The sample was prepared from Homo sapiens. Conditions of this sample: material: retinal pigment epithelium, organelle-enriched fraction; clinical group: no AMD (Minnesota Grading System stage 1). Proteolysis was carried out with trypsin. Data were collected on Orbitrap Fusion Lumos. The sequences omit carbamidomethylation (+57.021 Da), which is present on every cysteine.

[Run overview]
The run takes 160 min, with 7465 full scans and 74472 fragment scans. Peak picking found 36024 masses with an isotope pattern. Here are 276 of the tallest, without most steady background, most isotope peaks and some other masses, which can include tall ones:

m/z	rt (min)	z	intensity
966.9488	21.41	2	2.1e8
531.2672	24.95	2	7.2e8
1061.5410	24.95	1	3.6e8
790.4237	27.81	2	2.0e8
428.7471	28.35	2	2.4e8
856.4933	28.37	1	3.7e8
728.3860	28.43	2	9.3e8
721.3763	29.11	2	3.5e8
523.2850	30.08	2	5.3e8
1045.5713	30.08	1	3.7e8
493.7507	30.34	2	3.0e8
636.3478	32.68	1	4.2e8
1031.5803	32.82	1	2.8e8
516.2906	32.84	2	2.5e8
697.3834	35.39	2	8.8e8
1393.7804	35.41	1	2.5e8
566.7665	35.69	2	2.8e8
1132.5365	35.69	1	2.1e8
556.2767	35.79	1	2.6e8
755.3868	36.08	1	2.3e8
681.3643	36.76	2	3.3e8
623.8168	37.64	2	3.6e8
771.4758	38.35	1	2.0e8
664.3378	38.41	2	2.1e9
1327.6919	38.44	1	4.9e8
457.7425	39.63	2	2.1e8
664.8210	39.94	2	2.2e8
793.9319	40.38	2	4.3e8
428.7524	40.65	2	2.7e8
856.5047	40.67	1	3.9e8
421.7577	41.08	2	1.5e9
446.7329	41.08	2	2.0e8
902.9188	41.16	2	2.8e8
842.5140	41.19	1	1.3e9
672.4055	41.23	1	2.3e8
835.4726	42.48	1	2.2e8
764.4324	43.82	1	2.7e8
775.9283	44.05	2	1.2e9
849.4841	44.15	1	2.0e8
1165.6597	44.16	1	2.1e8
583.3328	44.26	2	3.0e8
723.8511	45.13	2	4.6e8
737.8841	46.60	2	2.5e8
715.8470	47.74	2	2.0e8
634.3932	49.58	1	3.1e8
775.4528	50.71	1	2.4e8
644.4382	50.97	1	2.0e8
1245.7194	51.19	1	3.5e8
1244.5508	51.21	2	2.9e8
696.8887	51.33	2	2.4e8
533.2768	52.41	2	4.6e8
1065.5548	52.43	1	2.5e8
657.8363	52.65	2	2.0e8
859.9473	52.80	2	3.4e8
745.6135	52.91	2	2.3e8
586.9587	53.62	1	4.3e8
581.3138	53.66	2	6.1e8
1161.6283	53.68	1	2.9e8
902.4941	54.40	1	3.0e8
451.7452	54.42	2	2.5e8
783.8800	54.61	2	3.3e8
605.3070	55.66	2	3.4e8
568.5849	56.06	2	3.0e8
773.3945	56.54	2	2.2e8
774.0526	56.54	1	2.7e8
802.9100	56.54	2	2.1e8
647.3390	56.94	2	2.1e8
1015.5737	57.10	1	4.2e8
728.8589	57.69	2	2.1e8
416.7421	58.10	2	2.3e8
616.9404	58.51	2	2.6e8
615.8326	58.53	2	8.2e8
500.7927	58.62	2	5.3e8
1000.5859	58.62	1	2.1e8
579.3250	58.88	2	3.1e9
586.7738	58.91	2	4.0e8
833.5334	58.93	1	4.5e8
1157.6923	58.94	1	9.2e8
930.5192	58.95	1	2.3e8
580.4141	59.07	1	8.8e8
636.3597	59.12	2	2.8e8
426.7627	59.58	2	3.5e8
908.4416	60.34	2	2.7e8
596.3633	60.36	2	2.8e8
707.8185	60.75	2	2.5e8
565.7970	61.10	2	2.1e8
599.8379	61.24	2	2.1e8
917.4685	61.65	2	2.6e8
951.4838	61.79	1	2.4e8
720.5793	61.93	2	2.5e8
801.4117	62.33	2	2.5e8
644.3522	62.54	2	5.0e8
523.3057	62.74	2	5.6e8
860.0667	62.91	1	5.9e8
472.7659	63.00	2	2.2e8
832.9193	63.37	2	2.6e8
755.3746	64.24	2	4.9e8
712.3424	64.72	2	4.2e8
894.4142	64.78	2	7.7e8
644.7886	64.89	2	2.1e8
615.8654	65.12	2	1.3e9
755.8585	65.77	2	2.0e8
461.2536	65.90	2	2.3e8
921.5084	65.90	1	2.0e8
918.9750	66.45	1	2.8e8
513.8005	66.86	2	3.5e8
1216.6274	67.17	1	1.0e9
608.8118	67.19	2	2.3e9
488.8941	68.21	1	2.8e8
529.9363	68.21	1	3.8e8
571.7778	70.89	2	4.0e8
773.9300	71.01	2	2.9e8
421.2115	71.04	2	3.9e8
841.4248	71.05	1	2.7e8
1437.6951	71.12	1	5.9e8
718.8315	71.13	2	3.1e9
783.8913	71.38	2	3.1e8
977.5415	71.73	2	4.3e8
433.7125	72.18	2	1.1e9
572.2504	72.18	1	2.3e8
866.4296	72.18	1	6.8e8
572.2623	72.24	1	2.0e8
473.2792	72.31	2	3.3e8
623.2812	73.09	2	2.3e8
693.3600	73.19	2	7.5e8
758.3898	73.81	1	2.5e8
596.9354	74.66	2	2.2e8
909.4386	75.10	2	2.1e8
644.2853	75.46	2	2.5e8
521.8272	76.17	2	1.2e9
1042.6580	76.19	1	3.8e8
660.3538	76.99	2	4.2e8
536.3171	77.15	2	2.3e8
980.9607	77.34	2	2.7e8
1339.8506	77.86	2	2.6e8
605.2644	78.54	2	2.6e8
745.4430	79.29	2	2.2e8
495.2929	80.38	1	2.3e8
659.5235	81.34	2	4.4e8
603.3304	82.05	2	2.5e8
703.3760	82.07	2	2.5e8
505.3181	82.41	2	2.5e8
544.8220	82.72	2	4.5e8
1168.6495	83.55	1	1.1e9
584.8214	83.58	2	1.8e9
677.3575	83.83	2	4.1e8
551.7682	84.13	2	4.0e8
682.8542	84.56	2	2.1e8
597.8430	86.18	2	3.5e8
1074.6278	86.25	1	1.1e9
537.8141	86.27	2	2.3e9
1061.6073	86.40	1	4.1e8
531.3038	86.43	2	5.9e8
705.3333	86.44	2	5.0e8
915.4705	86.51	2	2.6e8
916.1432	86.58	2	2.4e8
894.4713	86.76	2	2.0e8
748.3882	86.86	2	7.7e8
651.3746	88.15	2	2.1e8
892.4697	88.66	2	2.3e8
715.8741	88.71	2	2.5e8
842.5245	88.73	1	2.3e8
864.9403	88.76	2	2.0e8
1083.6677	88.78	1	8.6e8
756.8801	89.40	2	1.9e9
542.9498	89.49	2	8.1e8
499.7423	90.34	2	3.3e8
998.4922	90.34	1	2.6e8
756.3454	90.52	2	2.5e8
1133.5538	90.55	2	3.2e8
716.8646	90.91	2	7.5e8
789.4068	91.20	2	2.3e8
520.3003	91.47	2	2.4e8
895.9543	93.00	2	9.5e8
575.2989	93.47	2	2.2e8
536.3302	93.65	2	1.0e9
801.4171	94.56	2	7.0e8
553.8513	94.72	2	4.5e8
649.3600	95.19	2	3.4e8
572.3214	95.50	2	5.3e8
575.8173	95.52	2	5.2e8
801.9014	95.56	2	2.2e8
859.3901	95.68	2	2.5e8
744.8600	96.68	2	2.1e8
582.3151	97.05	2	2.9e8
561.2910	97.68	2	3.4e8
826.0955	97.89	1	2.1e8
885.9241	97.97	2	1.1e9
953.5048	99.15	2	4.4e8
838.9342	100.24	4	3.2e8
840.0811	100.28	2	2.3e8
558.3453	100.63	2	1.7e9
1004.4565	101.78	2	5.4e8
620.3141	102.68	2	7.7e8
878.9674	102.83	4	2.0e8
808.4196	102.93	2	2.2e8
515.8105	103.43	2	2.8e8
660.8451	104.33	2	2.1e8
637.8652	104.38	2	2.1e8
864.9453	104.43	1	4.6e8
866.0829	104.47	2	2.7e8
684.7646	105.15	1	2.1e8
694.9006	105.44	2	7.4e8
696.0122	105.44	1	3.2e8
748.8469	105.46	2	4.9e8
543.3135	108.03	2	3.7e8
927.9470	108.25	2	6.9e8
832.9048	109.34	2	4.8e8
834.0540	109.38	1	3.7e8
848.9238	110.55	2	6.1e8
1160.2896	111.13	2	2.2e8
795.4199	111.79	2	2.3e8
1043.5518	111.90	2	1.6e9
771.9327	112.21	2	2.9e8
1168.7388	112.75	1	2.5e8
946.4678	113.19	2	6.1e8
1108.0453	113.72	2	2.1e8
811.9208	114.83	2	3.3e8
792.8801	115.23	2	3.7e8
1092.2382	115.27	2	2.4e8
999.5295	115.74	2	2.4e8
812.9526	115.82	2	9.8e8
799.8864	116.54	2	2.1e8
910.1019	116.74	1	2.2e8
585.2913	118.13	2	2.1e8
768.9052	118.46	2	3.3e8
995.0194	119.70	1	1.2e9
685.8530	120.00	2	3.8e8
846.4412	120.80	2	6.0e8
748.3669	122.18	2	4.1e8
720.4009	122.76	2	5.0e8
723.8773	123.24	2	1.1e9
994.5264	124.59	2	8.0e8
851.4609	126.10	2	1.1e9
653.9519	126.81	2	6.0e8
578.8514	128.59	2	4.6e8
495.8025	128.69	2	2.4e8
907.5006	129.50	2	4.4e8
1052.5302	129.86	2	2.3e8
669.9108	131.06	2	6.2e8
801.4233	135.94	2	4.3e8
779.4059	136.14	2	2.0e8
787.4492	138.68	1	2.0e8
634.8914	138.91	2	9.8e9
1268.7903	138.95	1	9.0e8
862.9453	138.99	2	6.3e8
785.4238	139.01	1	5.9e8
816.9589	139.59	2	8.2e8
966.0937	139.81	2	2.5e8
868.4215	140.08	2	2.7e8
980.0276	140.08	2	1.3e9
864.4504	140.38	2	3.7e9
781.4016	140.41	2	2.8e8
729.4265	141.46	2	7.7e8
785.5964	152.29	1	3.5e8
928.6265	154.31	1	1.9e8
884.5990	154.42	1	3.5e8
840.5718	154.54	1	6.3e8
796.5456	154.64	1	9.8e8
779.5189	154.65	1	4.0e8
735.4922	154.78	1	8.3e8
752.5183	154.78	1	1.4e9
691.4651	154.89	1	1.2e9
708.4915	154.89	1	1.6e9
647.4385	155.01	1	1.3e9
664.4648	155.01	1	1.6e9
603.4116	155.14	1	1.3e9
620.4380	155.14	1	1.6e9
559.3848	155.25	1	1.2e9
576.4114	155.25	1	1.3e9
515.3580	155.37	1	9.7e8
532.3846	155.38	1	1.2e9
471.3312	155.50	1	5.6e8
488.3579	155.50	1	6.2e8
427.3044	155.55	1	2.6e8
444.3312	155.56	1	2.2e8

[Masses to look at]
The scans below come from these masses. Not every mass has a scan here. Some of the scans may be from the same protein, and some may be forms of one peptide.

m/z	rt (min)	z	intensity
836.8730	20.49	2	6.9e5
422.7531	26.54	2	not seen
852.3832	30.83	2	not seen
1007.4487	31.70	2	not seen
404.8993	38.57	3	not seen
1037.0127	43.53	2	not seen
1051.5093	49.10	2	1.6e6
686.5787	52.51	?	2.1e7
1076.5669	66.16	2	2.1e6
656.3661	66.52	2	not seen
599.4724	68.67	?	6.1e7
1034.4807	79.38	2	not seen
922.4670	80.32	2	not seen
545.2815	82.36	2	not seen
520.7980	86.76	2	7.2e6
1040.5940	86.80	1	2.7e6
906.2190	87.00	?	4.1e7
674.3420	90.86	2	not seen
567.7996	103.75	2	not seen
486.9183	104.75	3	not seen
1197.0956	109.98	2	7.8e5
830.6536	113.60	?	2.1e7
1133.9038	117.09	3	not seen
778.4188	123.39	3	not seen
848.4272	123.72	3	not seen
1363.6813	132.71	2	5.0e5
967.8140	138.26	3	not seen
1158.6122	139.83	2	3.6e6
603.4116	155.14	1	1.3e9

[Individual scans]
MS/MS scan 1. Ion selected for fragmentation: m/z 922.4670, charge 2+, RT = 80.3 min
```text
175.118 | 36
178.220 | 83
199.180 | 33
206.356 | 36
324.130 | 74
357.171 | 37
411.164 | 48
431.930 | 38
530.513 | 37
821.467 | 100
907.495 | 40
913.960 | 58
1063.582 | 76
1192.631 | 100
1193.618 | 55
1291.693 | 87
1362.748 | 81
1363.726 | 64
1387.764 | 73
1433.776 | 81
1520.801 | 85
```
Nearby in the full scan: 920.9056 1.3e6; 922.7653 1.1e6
Fragment ions: 175.118: y1 +R, 1063.582: y9, 1192.631: y10 +E, 1291.693: y11 +V, 1362.748: y12 +A, 1433.776: y13 +A, 1520.801: y14 +S, 324.130: b3 +ADH, 411.164: b4 +S, 913.960: p-NH3++
Top candidate: ADHSAAVENQLSGYLLR
Match confidence: 0.90
Source protein: FERM, ARHGEF and pleckstrin domain-containing protein 2 (FARP2, O94887)

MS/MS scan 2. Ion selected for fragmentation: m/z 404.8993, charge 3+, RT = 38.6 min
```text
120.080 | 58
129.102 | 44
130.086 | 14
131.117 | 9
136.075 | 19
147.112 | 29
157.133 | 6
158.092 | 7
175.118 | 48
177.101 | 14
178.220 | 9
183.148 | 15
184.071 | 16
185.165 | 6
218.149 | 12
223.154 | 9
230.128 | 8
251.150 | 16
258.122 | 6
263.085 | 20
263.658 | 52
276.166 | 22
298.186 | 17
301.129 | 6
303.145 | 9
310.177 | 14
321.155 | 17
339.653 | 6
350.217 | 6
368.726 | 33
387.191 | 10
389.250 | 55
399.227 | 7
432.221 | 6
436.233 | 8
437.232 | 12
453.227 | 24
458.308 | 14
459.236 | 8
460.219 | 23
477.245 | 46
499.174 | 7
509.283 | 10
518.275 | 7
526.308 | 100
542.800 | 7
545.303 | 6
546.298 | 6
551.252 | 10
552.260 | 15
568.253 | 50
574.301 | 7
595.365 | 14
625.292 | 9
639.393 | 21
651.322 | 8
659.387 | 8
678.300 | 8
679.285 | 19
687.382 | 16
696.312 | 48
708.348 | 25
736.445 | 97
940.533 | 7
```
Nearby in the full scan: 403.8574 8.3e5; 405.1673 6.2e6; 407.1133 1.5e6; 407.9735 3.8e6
Fragment ions: 175.118: y1 +R, 276.166: y2 +T, 389.250: y3 +L, 526.308: y4 +H, 263.658: y4++, 639.393: y5 +I, 736.445: y6 +P, 368.726: y6++, 940.533: y8 +GF, 542.800: y10++ +GS, 477.245: b5, 574.301: b6 +P, 687.382: b7 +I, 158.092: y1-NH3, 509.283: y4-NH3, 459.236: b5-H2O, 460.219: b5-NH3, 659.387: a7, 399.227: p-NH3+++, 223.154: int(IH-CO), 251.150: int(IH), 120.080: imm. F
Top candidate: KGSGFPIHLTR
Match confidence: 0.99
Source protein: Cytochrome P450 7B1 (CYP7B1, O75881)

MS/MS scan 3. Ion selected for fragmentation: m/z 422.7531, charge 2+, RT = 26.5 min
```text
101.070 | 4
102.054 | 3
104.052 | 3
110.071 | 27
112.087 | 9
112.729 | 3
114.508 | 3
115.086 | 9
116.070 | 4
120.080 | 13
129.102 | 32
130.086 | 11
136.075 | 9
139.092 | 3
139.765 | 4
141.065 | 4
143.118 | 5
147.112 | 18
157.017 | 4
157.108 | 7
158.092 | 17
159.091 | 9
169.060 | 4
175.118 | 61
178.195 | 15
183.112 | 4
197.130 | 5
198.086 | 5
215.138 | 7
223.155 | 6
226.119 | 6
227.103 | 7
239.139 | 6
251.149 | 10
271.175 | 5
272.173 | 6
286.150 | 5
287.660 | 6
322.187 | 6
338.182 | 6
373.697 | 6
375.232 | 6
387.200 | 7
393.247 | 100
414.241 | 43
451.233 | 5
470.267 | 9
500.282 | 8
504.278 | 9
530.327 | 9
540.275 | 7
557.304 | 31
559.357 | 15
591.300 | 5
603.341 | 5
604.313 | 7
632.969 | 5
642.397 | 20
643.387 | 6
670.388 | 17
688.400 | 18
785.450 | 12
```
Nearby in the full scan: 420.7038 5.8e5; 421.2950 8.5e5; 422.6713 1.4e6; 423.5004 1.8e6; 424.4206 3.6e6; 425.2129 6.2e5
Fragment ions: 175.118: y1 +R, 559.357: y5, 688.400: y6 +E, 286.150: b2 +RE, 387.200: b3 +T, 500.282: b4 +L, 557.304: b5 +G, 670.388: b6 +L, 157.108: y1-H2O, 158.092: y1-NH3, 271.175: y2-NH3, 540.275: b5-NH3, 642.397: a6, 414.241: p-NH3++, 102.054: imm. E, 112.087: imm. R-NH3
Top candidate: RETLGLR
Match confidence: 0.99
Source protein: Rootletin (CROCC, Q5TZA2)

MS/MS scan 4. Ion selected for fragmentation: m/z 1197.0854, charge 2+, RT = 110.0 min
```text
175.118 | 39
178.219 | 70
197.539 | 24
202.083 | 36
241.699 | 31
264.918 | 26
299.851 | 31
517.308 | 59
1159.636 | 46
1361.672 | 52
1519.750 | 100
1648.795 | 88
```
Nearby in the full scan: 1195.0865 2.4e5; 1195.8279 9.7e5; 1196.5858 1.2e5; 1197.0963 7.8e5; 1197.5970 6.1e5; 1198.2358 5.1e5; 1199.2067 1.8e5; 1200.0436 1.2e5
Fragment ions: 175.118: y1 +R, 517.308: y5, 1159.636: y11, 1361.672: y13 +SD, 1519.750: y15 +GT, 1648.795: y16 +E, 202.083: b2 +SN
Top candidate: SNIDTTIEGTSDDLTVVDAASLR
Match confidence: 0.90
Source protein: Mitochondrial fission factor (MFF, Q9GZY8)

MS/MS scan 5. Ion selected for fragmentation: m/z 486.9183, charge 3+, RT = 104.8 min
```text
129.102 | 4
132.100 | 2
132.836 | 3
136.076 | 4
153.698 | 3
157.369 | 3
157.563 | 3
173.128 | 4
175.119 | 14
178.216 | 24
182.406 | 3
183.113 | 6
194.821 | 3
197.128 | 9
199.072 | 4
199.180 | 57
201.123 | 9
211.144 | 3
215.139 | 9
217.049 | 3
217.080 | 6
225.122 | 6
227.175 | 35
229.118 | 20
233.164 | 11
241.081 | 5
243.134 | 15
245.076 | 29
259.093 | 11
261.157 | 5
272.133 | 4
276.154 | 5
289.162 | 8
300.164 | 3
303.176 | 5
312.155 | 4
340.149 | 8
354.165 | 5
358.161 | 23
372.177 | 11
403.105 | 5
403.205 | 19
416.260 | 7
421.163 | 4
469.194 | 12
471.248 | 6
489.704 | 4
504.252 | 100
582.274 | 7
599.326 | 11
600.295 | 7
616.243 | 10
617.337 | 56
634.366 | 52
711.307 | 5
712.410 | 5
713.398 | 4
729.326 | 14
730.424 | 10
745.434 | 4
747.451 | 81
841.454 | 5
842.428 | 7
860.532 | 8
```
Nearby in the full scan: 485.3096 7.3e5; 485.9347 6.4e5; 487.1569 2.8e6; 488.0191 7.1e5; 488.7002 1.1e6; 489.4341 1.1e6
Fragment ions: 175.119: y1 +R, 289.162: y2 +N, 403.205: y3 +N, 504.252: y4 +T, 617.337: y5 +L, 730.424: y6 +L, 229.118: b2 +LD, 358.161: b3 +E, 471.248: b4 +L, 600.295: b5 +E, 729.326: b6 +E, 842.428: b7 +L, 272.133: y2-NH3, 599.326: y5-H2O, 300.164: y5-H2O++, 712.410: y6-H2O, 713.398: y6-NH3, 841.454: y7-H2O, 340.149: b3-H2O, 582.274: b5-H2O, 711.307: b6-H2O, 201.123: a2, 197.128: int(LT-H2O), 215.139: int(LT), 217.080: int(DE-CO), 225.122: int(EL-H2O), 241.081: int(EE-H2O), 243.134: int(EL), 245.076: int(DE), 259.093: int(EE), 354.165: int(ELE-H2O), 372.177: int(ELE)
Top candidate: LDELEELLTNNR
Match confidence: 0.99
Source protein: NADH dehydrogenase [ubiquinone] iron-sulfur protein 2, mitochondrial (NDUFS2, O75306)
Likely also present: LLLFAIQR, 2+, precursor 487.31. Ions: 227.175: b2, 303.176: y2, 416.260: y3, 634.366: y5, 747.451: y6, 860.532: y7

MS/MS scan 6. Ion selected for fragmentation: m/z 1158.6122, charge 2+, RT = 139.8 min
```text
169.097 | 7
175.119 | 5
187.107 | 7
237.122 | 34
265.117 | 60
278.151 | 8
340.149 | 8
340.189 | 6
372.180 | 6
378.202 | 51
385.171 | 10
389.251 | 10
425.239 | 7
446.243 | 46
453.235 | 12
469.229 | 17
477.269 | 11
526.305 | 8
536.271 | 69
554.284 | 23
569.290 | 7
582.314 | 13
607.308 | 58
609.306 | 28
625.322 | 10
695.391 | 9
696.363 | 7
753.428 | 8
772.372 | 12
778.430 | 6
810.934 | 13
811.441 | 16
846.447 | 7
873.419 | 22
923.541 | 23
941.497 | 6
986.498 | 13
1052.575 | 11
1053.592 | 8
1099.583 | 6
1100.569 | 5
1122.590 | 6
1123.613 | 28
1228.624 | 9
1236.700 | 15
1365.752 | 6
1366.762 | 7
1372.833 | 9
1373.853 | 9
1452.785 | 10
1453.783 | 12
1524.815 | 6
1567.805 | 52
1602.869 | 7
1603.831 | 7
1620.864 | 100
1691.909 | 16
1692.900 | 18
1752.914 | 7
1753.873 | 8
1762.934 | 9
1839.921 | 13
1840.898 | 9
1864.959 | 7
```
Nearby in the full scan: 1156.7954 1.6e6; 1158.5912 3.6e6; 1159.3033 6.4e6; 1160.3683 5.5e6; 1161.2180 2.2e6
Fragment ions: 175.119: y1 +R, 389.251: y3 +TI, 526.305: y4 +H, 753.428: y6 +NL, 923.541: y8 +GL, 1052.575: y9 +E, 1123.613: y10 +A, 1236.700: y11 +I, 1365.752: y12 +E, 1452.785: y13 +S, 1620.864: y15 +PA, 810.934: y15++, 1691.909: y16 +A, 846.447: y16++, 1762.934: y17 +A, 340.149: b3 +[Gln->pyro-Glu]-QDL, 453.235: b4 +L, 554.284: b5 +T, 625.322: b6 +A, 696.363: b7 +A, 1602.869: y15-H2O, 1603.831: y15-NH3, 536.271: b5-H2O, 607.308: b6-H2O, 425.239: a4, 169.097: int(AP), 385.171: int(PASE), 569.290: int(PASEIA), 811.441: y15++ M+1, 1366.762: y12 M+1, 1453.783: y13 M+1, 1692.900: y16 M+1
Top candidate: [Gln->pyro-Glu]-QDLLTAAPASEIAEGLNLHTIR
Match confidence: 0.99
Source protein: ADP-ribosylation factor-like protein 3 (ARL3, P36405)

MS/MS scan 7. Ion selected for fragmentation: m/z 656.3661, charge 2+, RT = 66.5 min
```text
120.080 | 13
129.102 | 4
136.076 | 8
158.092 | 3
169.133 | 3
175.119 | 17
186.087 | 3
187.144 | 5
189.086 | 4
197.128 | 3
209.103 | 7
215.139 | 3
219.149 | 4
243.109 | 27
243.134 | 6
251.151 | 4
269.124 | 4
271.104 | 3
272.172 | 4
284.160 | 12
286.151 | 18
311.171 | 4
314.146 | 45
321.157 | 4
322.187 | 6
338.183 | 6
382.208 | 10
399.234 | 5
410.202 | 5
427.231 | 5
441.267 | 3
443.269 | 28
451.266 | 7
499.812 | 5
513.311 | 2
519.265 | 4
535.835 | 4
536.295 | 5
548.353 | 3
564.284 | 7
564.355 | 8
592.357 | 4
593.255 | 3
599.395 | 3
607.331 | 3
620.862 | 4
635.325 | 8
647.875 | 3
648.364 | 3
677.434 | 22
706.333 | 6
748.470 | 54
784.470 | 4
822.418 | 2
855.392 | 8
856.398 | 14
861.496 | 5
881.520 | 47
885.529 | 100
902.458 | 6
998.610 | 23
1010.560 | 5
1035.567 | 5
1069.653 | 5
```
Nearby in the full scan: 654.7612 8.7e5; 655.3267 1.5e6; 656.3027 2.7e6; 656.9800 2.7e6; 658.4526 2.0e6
Fragment ions: 175.119: y1 +R, 272.172: y2 +P, 599.395: y5 +TLL, 784.470: y7 +GQ, 881.520: y8 +P, 441.267: y8++, 1010.560: y9 +E, 189.086: b2 +ST, 158.092: y1-NH3, 284.160: b3-H2O
Top candidate: STLEPGQTLLPR
Match confidence: 0.99
Source protein: FERM, ARHGEF and pleckstrin domain-containing protein 2 (FARP2, O94887)

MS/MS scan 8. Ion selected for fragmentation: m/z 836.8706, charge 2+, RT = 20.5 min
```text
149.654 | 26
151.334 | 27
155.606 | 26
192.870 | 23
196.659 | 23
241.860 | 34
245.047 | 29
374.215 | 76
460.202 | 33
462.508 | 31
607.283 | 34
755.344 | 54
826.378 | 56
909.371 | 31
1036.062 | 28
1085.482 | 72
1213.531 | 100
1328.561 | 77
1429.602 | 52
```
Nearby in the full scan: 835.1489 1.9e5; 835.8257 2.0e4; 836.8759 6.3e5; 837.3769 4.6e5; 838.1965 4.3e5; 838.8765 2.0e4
Fragment ions: 374.215: y3 +AQR, 755.344: y6 +HED, 826.378: y7 +A, 1085.482: y9 +MQ, 1213.531: y11 +GA, 607.283: y11++, 1328.561: y12 +D, 1429.602: y13 +T, 460.202: b4
Top candidate: DKTDGAMQAHEDAQR
Match confidence: 0.99
Source protein: Rootletin (CROCC, Q5TZA2)

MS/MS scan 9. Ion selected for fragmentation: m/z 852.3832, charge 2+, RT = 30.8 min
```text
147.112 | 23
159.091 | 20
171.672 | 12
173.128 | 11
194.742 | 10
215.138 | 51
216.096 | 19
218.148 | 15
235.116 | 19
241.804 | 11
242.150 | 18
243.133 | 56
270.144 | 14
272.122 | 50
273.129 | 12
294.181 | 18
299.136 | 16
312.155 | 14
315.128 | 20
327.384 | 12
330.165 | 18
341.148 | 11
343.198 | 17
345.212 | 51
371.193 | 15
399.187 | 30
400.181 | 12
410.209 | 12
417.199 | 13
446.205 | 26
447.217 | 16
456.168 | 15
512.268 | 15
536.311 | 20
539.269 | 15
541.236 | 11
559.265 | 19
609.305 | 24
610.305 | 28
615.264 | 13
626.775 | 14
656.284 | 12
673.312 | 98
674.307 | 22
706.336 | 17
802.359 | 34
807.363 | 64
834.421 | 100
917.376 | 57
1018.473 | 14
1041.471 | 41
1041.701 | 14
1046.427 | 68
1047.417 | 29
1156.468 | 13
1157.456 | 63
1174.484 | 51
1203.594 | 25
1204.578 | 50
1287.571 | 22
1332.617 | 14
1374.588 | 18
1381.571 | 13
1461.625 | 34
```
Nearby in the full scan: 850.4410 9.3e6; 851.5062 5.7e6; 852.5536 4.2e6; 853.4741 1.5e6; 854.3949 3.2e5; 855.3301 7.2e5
Fragment ions: 147.112: y1 +K, 218.148: y2 +A, 447.217: y4 +ND, 673.312: y6 +PE, 802.359: y7 +E, 917.376: y8 +D, 1046.427: y9 +E, 1174.484: y10 +Q, 1287.571: y11 +L, 1374.588: y12 +S, 1461.625: y13 +S, 243.133: b2 +IE, 330.165: b3 +S, 417.199: b4 +S, 656.284: y6-NH3, 1156.468: y10-H2O, 1157.456: y10-NH3, 312.155: b3-H2O, 399.187: b4-H2O, 512.268: b5-H2O, 215.138: a2, 242.150: int(LQ), 371.193: int(LQE), 456.168: int(PEND)
Top candidate: IESSLQEDEPENDAK
Match confidence: 0.99
Source protein: Complex I assembly factor TIMMDC1, mitochondrial (TIMMDC1, Q9NPL8)

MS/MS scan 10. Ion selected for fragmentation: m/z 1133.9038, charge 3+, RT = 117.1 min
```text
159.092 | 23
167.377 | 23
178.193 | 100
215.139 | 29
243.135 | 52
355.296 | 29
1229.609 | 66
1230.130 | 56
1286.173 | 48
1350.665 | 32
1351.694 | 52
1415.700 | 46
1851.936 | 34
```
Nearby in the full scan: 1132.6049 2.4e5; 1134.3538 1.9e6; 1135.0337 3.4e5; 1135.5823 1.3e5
Fragment ions: 1229.609: y22++, 1286.173: y23++ +L, 1350.665: y24++ +E, 243.135: b2 +LE, 215.139: a2
Top candidate: LEAEKEELSEEIAALQQERDEGLLLAESEK
Match confidence: 0.60
Other possibilities: another sequence or form, 0.40
Source protein: Rootletin (CROCC, Q5TZA2), if the peptide is right

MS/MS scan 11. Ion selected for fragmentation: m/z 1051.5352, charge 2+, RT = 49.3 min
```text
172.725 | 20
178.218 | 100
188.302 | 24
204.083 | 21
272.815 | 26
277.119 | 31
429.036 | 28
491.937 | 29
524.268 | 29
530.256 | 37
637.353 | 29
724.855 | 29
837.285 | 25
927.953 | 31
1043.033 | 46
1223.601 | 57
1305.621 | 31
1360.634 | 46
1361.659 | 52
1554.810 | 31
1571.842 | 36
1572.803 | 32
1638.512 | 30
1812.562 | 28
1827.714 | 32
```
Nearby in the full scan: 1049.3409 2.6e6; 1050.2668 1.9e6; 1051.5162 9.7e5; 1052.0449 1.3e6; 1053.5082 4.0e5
Fragment ions: 524.268: y4, 637.353: y5 +L, 1223.601: y10, 1572.803: y13 +HLV, 530.256: b5, 927.953: b16++, 1554.810: y13-H2O, 724.855: b13-NH3++, 1043.033: p-NH3++
Top candidate: TANKDHLVTAYNHLFETK
Match confidence: 0.90
Source protein: Peptidyl-prolyl cis-trans isomerase FKBP3 (FKBP3, Q00688)

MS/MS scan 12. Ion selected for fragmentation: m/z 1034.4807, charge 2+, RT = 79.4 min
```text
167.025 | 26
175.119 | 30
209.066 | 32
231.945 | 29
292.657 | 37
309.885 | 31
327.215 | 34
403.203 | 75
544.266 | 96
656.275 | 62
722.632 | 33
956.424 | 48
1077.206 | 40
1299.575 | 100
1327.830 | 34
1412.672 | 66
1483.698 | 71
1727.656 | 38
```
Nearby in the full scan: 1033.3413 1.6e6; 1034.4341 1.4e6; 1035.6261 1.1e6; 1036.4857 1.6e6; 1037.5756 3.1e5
Fragment ions: 175.119: y1 +R, 403.203: y4 +GNG, 956.424: y8, 1299.575: y11 +TLE, 1412.672: y12 +I, 1483.698: y13 +A, 656.275: b6
Top candidate: CSLSHAITLEFYQDGNGR
Match confidence: 0.90
Source protein: BOS complex subunit NOMO2 (NOMO2, Q5JPE7) (or a close relative)

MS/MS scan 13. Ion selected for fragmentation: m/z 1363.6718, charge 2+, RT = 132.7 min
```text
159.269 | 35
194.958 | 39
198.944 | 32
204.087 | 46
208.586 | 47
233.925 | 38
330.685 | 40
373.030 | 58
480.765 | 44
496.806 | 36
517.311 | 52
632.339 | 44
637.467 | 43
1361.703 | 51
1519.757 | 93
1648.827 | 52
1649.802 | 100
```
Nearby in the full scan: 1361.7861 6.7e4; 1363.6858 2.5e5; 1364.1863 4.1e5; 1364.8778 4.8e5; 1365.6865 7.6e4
Relative to scan 4, the neutral mass is about 333.17 Da heavier. Shared peaks include that scan's y5, y15 and y16.
Fragment ions: 517.311: y5, 632.339: y6 +D, 1361.703: y13, 1519.757: y15 +GT, 1648.827: y16 +E
Top candidate: YGISNIDTTIEGTSDDLTVVDAASLR
Match confidence: 0.60
Other possibilities: another sequence or form, 0.40
Source protein: Mitochondrial fission factor (MFF, Q9GZY8), if the peptide is right

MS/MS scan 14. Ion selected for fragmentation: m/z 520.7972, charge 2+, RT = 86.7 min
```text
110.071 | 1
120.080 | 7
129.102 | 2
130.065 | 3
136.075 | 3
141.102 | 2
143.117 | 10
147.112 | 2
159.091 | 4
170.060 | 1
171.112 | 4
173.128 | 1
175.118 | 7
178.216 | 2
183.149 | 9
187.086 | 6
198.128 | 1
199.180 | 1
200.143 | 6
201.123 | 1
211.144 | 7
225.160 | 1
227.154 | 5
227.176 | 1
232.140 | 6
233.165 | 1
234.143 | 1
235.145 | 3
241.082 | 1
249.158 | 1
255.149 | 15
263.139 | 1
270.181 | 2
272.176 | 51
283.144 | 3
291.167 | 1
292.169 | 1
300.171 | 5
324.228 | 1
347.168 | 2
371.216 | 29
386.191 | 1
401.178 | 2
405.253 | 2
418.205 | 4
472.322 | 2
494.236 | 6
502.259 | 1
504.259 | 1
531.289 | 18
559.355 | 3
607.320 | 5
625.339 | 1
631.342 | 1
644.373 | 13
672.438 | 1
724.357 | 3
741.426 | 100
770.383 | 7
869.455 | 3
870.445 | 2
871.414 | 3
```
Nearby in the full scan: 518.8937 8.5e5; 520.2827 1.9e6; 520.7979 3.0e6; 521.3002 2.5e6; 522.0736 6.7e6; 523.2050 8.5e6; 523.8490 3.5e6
Fragment ions: 175.118: y1 +R, 418.205: y3 +NE, 531.289: y4 +I, 644.373: y5 +L, 741.426: y6 +P, 371.216: y6++, 300.171: b2 +WI, 401.178: y3-NH3, 272.176: a2, 183.149: int(IP-CO), 199.180: int(LI-CO), 211.144: int(IP), 227.176: int(LI), 324.228: int(IPL), 159.091: imm. W
Top candidate: WIPLINER
Match confidence: 0.99
Source protein: Mitochondrial Rho GTPase 1 (RHOT1, Q8IXI2)

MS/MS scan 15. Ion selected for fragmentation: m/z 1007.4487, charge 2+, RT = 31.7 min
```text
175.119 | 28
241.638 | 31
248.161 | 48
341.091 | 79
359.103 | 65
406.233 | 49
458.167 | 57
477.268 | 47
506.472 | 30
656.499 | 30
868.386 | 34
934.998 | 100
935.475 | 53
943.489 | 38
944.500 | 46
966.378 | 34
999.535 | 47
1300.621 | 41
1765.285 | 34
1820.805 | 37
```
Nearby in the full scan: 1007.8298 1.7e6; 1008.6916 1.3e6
Fragment ions: 248.161: y2 +TK, 406.233: y4 +SA, 477.268: y5 +A, 1300.621: y12, 359.103: b3 +CSQ[Ammonia-loss], 458.167: b4 +V, 966.378: b8, 341.091: b3-H2O
Top candidate: CSQ[Ammonia-loss]VQQDHLNQTDASATK
Match confidence: 0.40
Other possibilities: another sequence or form, 0.60
Source protein: Protein Hook homolog 1 (HOOK1, Q9UJC3), if the peptide is right

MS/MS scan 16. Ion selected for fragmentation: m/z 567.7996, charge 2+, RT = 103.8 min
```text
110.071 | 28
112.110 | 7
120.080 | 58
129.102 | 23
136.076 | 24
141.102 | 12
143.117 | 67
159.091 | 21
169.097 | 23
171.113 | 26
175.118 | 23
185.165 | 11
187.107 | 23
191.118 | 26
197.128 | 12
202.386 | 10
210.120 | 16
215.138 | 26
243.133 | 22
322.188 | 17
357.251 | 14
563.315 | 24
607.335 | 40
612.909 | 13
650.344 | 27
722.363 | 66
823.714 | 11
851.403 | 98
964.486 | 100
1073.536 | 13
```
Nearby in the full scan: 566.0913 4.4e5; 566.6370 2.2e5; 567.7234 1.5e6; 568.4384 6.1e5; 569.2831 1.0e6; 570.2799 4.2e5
Fragment ions: 175.118: y1 +R, 322.188: y2 +F, 607.335: y4 +WV, 722.363: y5 +D, 851.403: y6 +E, 964.486: y7 +I, 171.113: b2 +AV, 143.117: a2, 215.138: int(IE-CO), 243.133: int(IE), 120.080: imm. F, 159.091: imm. W
Top candidate: AVIEDWVFR
Match confidence: 0.99
Source protein: MTOR-associated protein MEAK7 (MEAK7, Q6P9B6)

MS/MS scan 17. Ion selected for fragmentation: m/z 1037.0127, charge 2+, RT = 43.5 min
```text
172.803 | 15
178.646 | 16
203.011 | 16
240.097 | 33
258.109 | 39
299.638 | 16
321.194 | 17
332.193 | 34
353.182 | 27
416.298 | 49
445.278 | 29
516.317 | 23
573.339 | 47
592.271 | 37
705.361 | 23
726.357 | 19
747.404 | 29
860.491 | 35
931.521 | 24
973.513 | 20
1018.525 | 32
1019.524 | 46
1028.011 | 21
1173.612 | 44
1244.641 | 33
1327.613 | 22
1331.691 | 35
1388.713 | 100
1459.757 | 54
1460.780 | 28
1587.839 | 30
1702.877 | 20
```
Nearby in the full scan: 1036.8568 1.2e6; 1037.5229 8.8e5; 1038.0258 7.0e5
Fragment ions: 416.298: y3 +IRK, 747.404: y6 +SED, 860.491: y7 +L, 931.521: y8 +A, 1173.612: y10 +NQ, 1244.641: y11 +A, 1331.691: y12 +S, 1388.713: y13 +G, 1459.757: y14 +A, 1587.839: y15 +Q, 258.109: b2 +EQ, 240.097: b2-H2O, 353.182: b3-H2O, 1028.011: p-H2O++
Top candidate: EQLDQAGSANQALSEDIRK
Match confidence: 0.99
Source protein: Rootletin (CROCC, Q5TZA2)

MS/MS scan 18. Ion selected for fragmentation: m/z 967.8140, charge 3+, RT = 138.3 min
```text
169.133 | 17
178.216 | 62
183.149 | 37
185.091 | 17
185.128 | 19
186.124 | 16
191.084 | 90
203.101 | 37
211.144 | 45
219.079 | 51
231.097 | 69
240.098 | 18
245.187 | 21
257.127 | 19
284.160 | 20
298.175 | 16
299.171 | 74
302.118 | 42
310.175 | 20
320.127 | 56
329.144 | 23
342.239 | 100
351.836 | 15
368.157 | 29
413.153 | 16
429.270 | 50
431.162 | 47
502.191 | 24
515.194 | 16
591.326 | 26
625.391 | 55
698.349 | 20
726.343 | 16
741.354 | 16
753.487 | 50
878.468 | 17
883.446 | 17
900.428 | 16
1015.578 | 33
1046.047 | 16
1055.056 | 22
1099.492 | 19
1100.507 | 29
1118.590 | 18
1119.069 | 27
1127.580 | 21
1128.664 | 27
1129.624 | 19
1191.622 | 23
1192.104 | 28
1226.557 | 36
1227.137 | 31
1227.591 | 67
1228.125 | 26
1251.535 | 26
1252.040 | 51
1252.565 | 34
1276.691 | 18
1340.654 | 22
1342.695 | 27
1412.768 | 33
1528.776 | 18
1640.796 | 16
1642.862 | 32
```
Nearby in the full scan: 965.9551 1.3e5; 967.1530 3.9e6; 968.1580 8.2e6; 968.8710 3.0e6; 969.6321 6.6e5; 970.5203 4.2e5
Fragment ions: none made
Top candidate: unassigned

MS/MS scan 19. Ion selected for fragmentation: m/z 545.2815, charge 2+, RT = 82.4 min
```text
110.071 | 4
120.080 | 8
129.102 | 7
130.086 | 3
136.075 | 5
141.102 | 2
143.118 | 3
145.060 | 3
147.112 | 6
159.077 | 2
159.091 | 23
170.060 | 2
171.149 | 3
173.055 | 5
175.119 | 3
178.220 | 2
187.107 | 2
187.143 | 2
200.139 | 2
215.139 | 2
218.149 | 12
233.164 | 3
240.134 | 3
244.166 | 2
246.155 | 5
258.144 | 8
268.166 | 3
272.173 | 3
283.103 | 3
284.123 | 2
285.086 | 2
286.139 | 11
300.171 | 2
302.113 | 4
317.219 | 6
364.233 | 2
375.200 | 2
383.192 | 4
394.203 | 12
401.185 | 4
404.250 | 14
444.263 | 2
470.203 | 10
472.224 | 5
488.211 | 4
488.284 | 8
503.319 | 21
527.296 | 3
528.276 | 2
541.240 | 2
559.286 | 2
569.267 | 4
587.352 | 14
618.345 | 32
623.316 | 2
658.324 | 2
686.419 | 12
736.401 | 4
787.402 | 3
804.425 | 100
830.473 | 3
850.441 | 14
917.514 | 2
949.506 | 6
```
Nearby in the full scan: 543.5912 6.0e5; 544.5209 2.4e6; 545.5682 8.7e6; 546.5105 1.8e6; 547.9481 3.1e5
Fragment ions: 147.112: y1 +K, 218.149: y2 +A, 317.219: y3 +V, 404.250: y4 +S, 503.319: y5 +V, 618.345: y6 +D, 804.425: y7 +W, 917.514: y8 +I, 173.055: b2 +DG, 286.139: b3 +I, 472.224: b4 +W, 129.102: y1-H2O, 130.086: y1-NH3, 200.139: y2-H2O, 787.402: y7-NH3, 394.203: y7-NH3++, 145.060: a2, 258.144: a3, 187.107: int(VS), 272.173: int(IW-CO), 300.171: int(IW), 302.113: int(WD), 488.211: int(WDVS), 159.091: imm. W
Top candidate: DGIWDVSVAK
Match confidence: 0.99
Source protein: WD repeat-containing protein 37 (WDR37, Q9Y2I8)

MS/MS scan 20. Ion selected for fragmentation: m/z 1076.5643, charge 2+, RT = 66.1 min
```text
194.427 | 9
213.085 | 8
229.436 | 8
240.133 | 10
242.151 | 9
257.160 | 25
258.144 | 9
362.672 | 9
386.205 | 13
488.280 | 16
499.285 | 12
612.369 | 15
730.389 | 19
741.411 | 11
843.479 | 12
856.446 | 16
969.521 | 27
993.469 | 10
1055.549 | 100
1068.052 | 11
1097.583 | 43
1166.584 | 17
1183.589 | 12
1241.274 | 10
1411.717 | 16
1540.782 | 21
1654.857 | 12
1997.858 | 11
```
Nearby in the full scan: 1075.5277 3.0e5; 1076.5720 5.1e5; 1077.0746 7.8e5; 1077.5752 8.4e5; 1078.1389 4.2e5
Fragment ions: 488.280: y4, 730.389: y6 +NQ, 843.479: y7 +I, 1055.549: y9 +PD, 1183.589: y10 +Q, 1411.717: y12 +DL, 1540.782: y13 +E, 257.160: b2 +KQ, 386.205: b3 +E, 499.285: b4 +L, 612.369: b5 +I, 741.411: b6 +E, 856.446: b7 +D, 969.521: b8 +L, 1097.583: b9 +Q, 258.144: y2-NH3, 1166.584: y10-NH3, 240.133: b2-NH3, 1068.052: p-NH3++, 213.085: int(PD), 242.151: int(LQ)
Top candidate: KQELIEDLQPDINQNVQK
Match confidence: 0.99
Source protein: Protein Hook homolog 1 (HOOK1, Q9UJC3)

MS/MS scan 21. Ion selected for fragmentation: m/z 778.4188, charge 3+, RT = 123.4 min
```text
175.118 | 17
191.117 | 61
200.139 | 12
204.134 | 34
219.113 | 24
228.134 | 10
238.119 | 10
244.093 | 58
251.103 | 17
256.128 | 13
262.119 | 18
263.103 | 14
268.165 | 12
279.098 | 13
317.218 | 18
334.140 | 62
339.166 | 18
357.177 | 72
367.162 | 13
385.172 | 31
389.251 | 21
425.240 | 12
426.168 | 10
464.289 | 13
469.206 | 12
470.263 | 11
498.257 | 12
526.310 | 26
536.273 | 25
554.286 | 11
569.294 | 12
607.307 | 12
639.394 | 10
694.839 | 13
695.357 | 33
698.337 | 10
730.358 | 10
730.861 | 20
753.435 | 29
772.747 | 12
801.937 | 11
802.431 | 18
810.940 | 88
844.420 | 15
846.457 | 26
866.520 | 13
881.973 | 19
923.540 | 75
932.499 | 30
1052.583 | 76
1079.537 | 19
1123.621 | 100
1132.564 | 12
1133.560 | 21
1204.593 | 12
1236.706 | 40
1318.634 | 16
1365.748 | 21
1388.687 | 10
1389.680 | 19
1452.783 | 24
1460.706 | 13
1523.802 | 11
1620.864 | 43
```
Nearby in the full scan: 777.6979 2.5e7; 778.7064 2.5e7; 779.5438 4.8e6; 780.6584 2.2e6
Compared with scan 6, the neutral mass is about 17.02 Da heavier. The peaks in common include scan 6's y9, y10, y11, y12, y13, y15, y15++ and y16++. Moved by the same mass: that scan's b3 to 357.177, b4 to 470.263.
Fragment ions: 175.118: y1 +R, 389.251: y3 +TI, 526.310: y4 +H, 639.394: y5 +L, 753.435: y6 +N, 866.520: y7 +L, 923.540: y8 +G, 1052.583: y9 +E, 1123.621: y10 +A, 1236.706: y11 +I, 1365.748: y12 +E, 1452.783: y13 +S, 1620.864: y15 +PA, 810.940: y15++, 846.457: y16++ +A, 881.973: y17++ +A, 932.499: y18++ +T, 244.093: b2 +QD, 357.177: b3 +L, 470.263: b4 +L, 801.937: y15-H2O++, 802.431: y15-NH3++, 339.166: b3-H2O, 554.286: b5-NH3, 1079.537: b11-H2O, 772.747: p-NH3+++, 200.139: int(LN-CO), 228.134: int(LN), 238.119: int(PAS-H2O), 256.128: int(PAS), 385.172: int(PASE), 498.257: int(PASEI), 569.294: int(PASEIA)
Top candidate: QDLLTAAPASEIAEGLNLHTIR
Match confidence: 0.99
Source protein: ADP-ribosylation factor-like protein 3 (ARL3, P36405)

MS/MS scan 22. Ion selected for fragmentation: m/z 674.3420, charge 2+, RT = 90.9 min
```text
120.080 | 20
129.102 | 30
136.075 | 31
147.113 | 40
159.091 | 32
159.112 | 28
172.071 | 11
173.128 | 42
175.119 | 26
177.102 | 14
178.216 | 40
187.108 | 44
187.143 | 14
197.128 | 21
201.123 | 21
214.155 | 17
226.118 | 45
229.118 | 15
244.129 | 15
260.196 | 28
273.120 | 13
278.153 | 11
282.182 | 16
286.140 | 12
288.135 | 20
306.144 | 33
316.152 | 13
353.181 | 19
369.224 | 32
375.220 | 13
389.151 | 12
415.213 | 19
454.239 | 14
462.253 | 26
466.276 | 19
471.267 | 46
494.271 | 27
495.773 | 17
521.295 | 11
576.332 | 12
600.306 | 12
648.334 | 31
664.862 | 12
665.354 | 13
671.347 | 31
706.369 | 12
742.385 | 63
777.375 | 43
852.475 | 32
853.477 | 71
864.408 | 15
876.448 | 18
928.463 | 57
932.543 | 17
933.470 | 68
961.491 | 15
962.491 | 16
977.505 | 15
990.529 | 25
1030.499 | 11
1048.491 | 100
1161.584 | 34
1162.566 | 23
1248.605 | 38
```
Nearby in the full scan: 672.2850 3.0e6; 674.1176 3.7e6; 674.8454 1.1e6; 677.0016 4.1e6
Fragment ions: 147.113: y1 +K, 260.196: y2 +I, 375.220: y3 +D, 462.253: y4 +S, 648.334: y5 +W, 777.375: y6 +E, 876.448: y7 +V, 933.470: y8 +G, 1048.491: y9 +D, 1161.584: y10 +I, 1248.605: y11 +S, 187.108: b2 +VS, 415.213: b4 +ID, 129.102: y1-H2O, 282.182: b3-H2O, 159.112: a2, 286.140: int(IDG), 316.152: int(SID), 159.091: imm. W
Top candidate: VSIDGVEWSDIK
Match confidence: 0.99
Source protein: Phosphofurin acidic cluster sorting protein 1 (PACS1, Q6VY07)
Likely also present: GFTLWAAEPGAAR, 2+, precursor 673.84. Ions: 175.119: y1, 306.144: b3, 471.267: y5, 600.306: y6, 671.347: y7, 742.385: y8, 928.463: y9, 1030.499: b10

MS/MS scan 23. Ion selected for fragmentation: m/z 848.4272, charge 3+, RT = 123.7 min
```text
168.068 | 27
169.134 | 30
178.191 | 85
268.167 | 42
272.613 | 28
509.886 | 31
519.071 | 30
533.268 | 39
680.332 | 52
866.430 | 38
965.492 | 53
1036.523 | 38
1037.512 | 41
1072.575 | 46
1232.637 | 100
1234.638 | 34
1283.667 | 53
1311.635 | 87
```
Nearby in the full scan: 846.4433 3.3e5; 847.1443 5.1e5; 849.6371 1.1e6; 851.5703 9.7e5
Fragment ions: 533.268: y5, 680.332: y6 +F, 866.430: y7 +W, 965.492: y8 +V, 1036.523: y9 +A, 1232.637: y11 +PV, 1311.635: b12, 268.167: int(PVA)
Top candidate: CETSPRPTPATLPVAVWFGATER
Match confidence: 0.90
Source protein: Plexin-B1 (PLXNB1, O43157)

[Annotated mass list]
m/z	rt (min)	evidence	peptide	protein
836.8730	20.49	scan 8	DKTDGAMQAHEDAQR	CROCC
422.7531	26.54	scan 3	RETLGLR	CROCC
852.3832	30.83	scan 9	IESSLQEDEPENDAK	TIMMDC1
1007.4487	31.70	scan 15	CSQ[Ammonia-loss]VQQDHLNQTDASATK (only a guess)	HOOK1, if the peptide is right
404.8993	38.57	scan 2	KGSGFPIHLTR	CYP7B1
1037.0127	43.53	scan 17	EQLDQAGSANQALSEDIRK	CROCC
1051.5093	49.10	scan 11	TANKDHLVTAYNHLFETK	FKBP3
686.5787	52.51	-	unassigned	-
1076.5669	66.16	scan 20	KQELIEDLQPDINQNVQK	HOOK1
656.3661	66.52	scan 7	STLEPGQTLLPR	FARP2
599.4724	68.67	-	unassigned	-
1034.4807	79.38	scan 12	CSLSHAITLEFYQDGNGR	NOMO2 (or a close relative)
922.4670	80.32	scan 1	ADHSAAVENQLSGYLLR	FARP2
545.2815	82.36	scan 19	DGIWDVSVAK	WDR37
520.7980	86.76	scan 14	WIPLINER	RHOT1
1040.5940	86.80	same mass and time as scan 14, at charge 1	WIPLINER	RHOT1
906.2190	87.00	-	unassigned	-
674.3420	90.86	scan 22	VSIDGVEWSDIK	PACS1
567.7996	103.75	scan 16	AVIEDWVFR	MEAK7
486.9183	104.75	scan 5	LDELEELLTNNR	NDUFS2
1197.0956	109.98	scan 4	SNIDTTIEGTSDDLTVVDAASLR	MFF
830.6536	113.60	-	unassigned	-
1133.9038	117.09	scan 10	LEAEKEELSEEIAALQQERDEGLLLAESEK (uncertain)	CROCC, if the peptide is right
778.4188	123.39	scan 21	QDLLTAAPASEIAEGLNLHTIR	ARL3
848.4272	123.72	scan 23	CETSPRPTPATLPVAVWFGATER	PLXNB1
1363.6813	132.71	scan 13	YGISNIDTTIEGTSDDLTVVDAASLR (uncertain)	MFF, if the peptide is right
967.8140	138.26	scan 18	unassigned	-
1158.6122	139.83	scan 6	[Gln->pyro-Glu]-QDLLTAAPASEIAEGLNLHTIR	ARL3
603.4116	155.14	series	likely a PEG-type polymer or detergent, one of a series with steps of C2H4O	-

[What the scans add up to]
- Scans 1 and 7: 2 peptides of FERM, ARHGEF and pleckstrin domain-containing protein 2 (FARP2, O94887). These scans cover residues 27-38 and 922-938 of its 1054 residues.
- Scans 3, 8 and 17: 3 peptides of Rootletin (CROCC, Q5TZA2). These scans cover residues 241-259, 575-589 and 1322-1328 of its 2017 residues. Scan 10 may belong here too.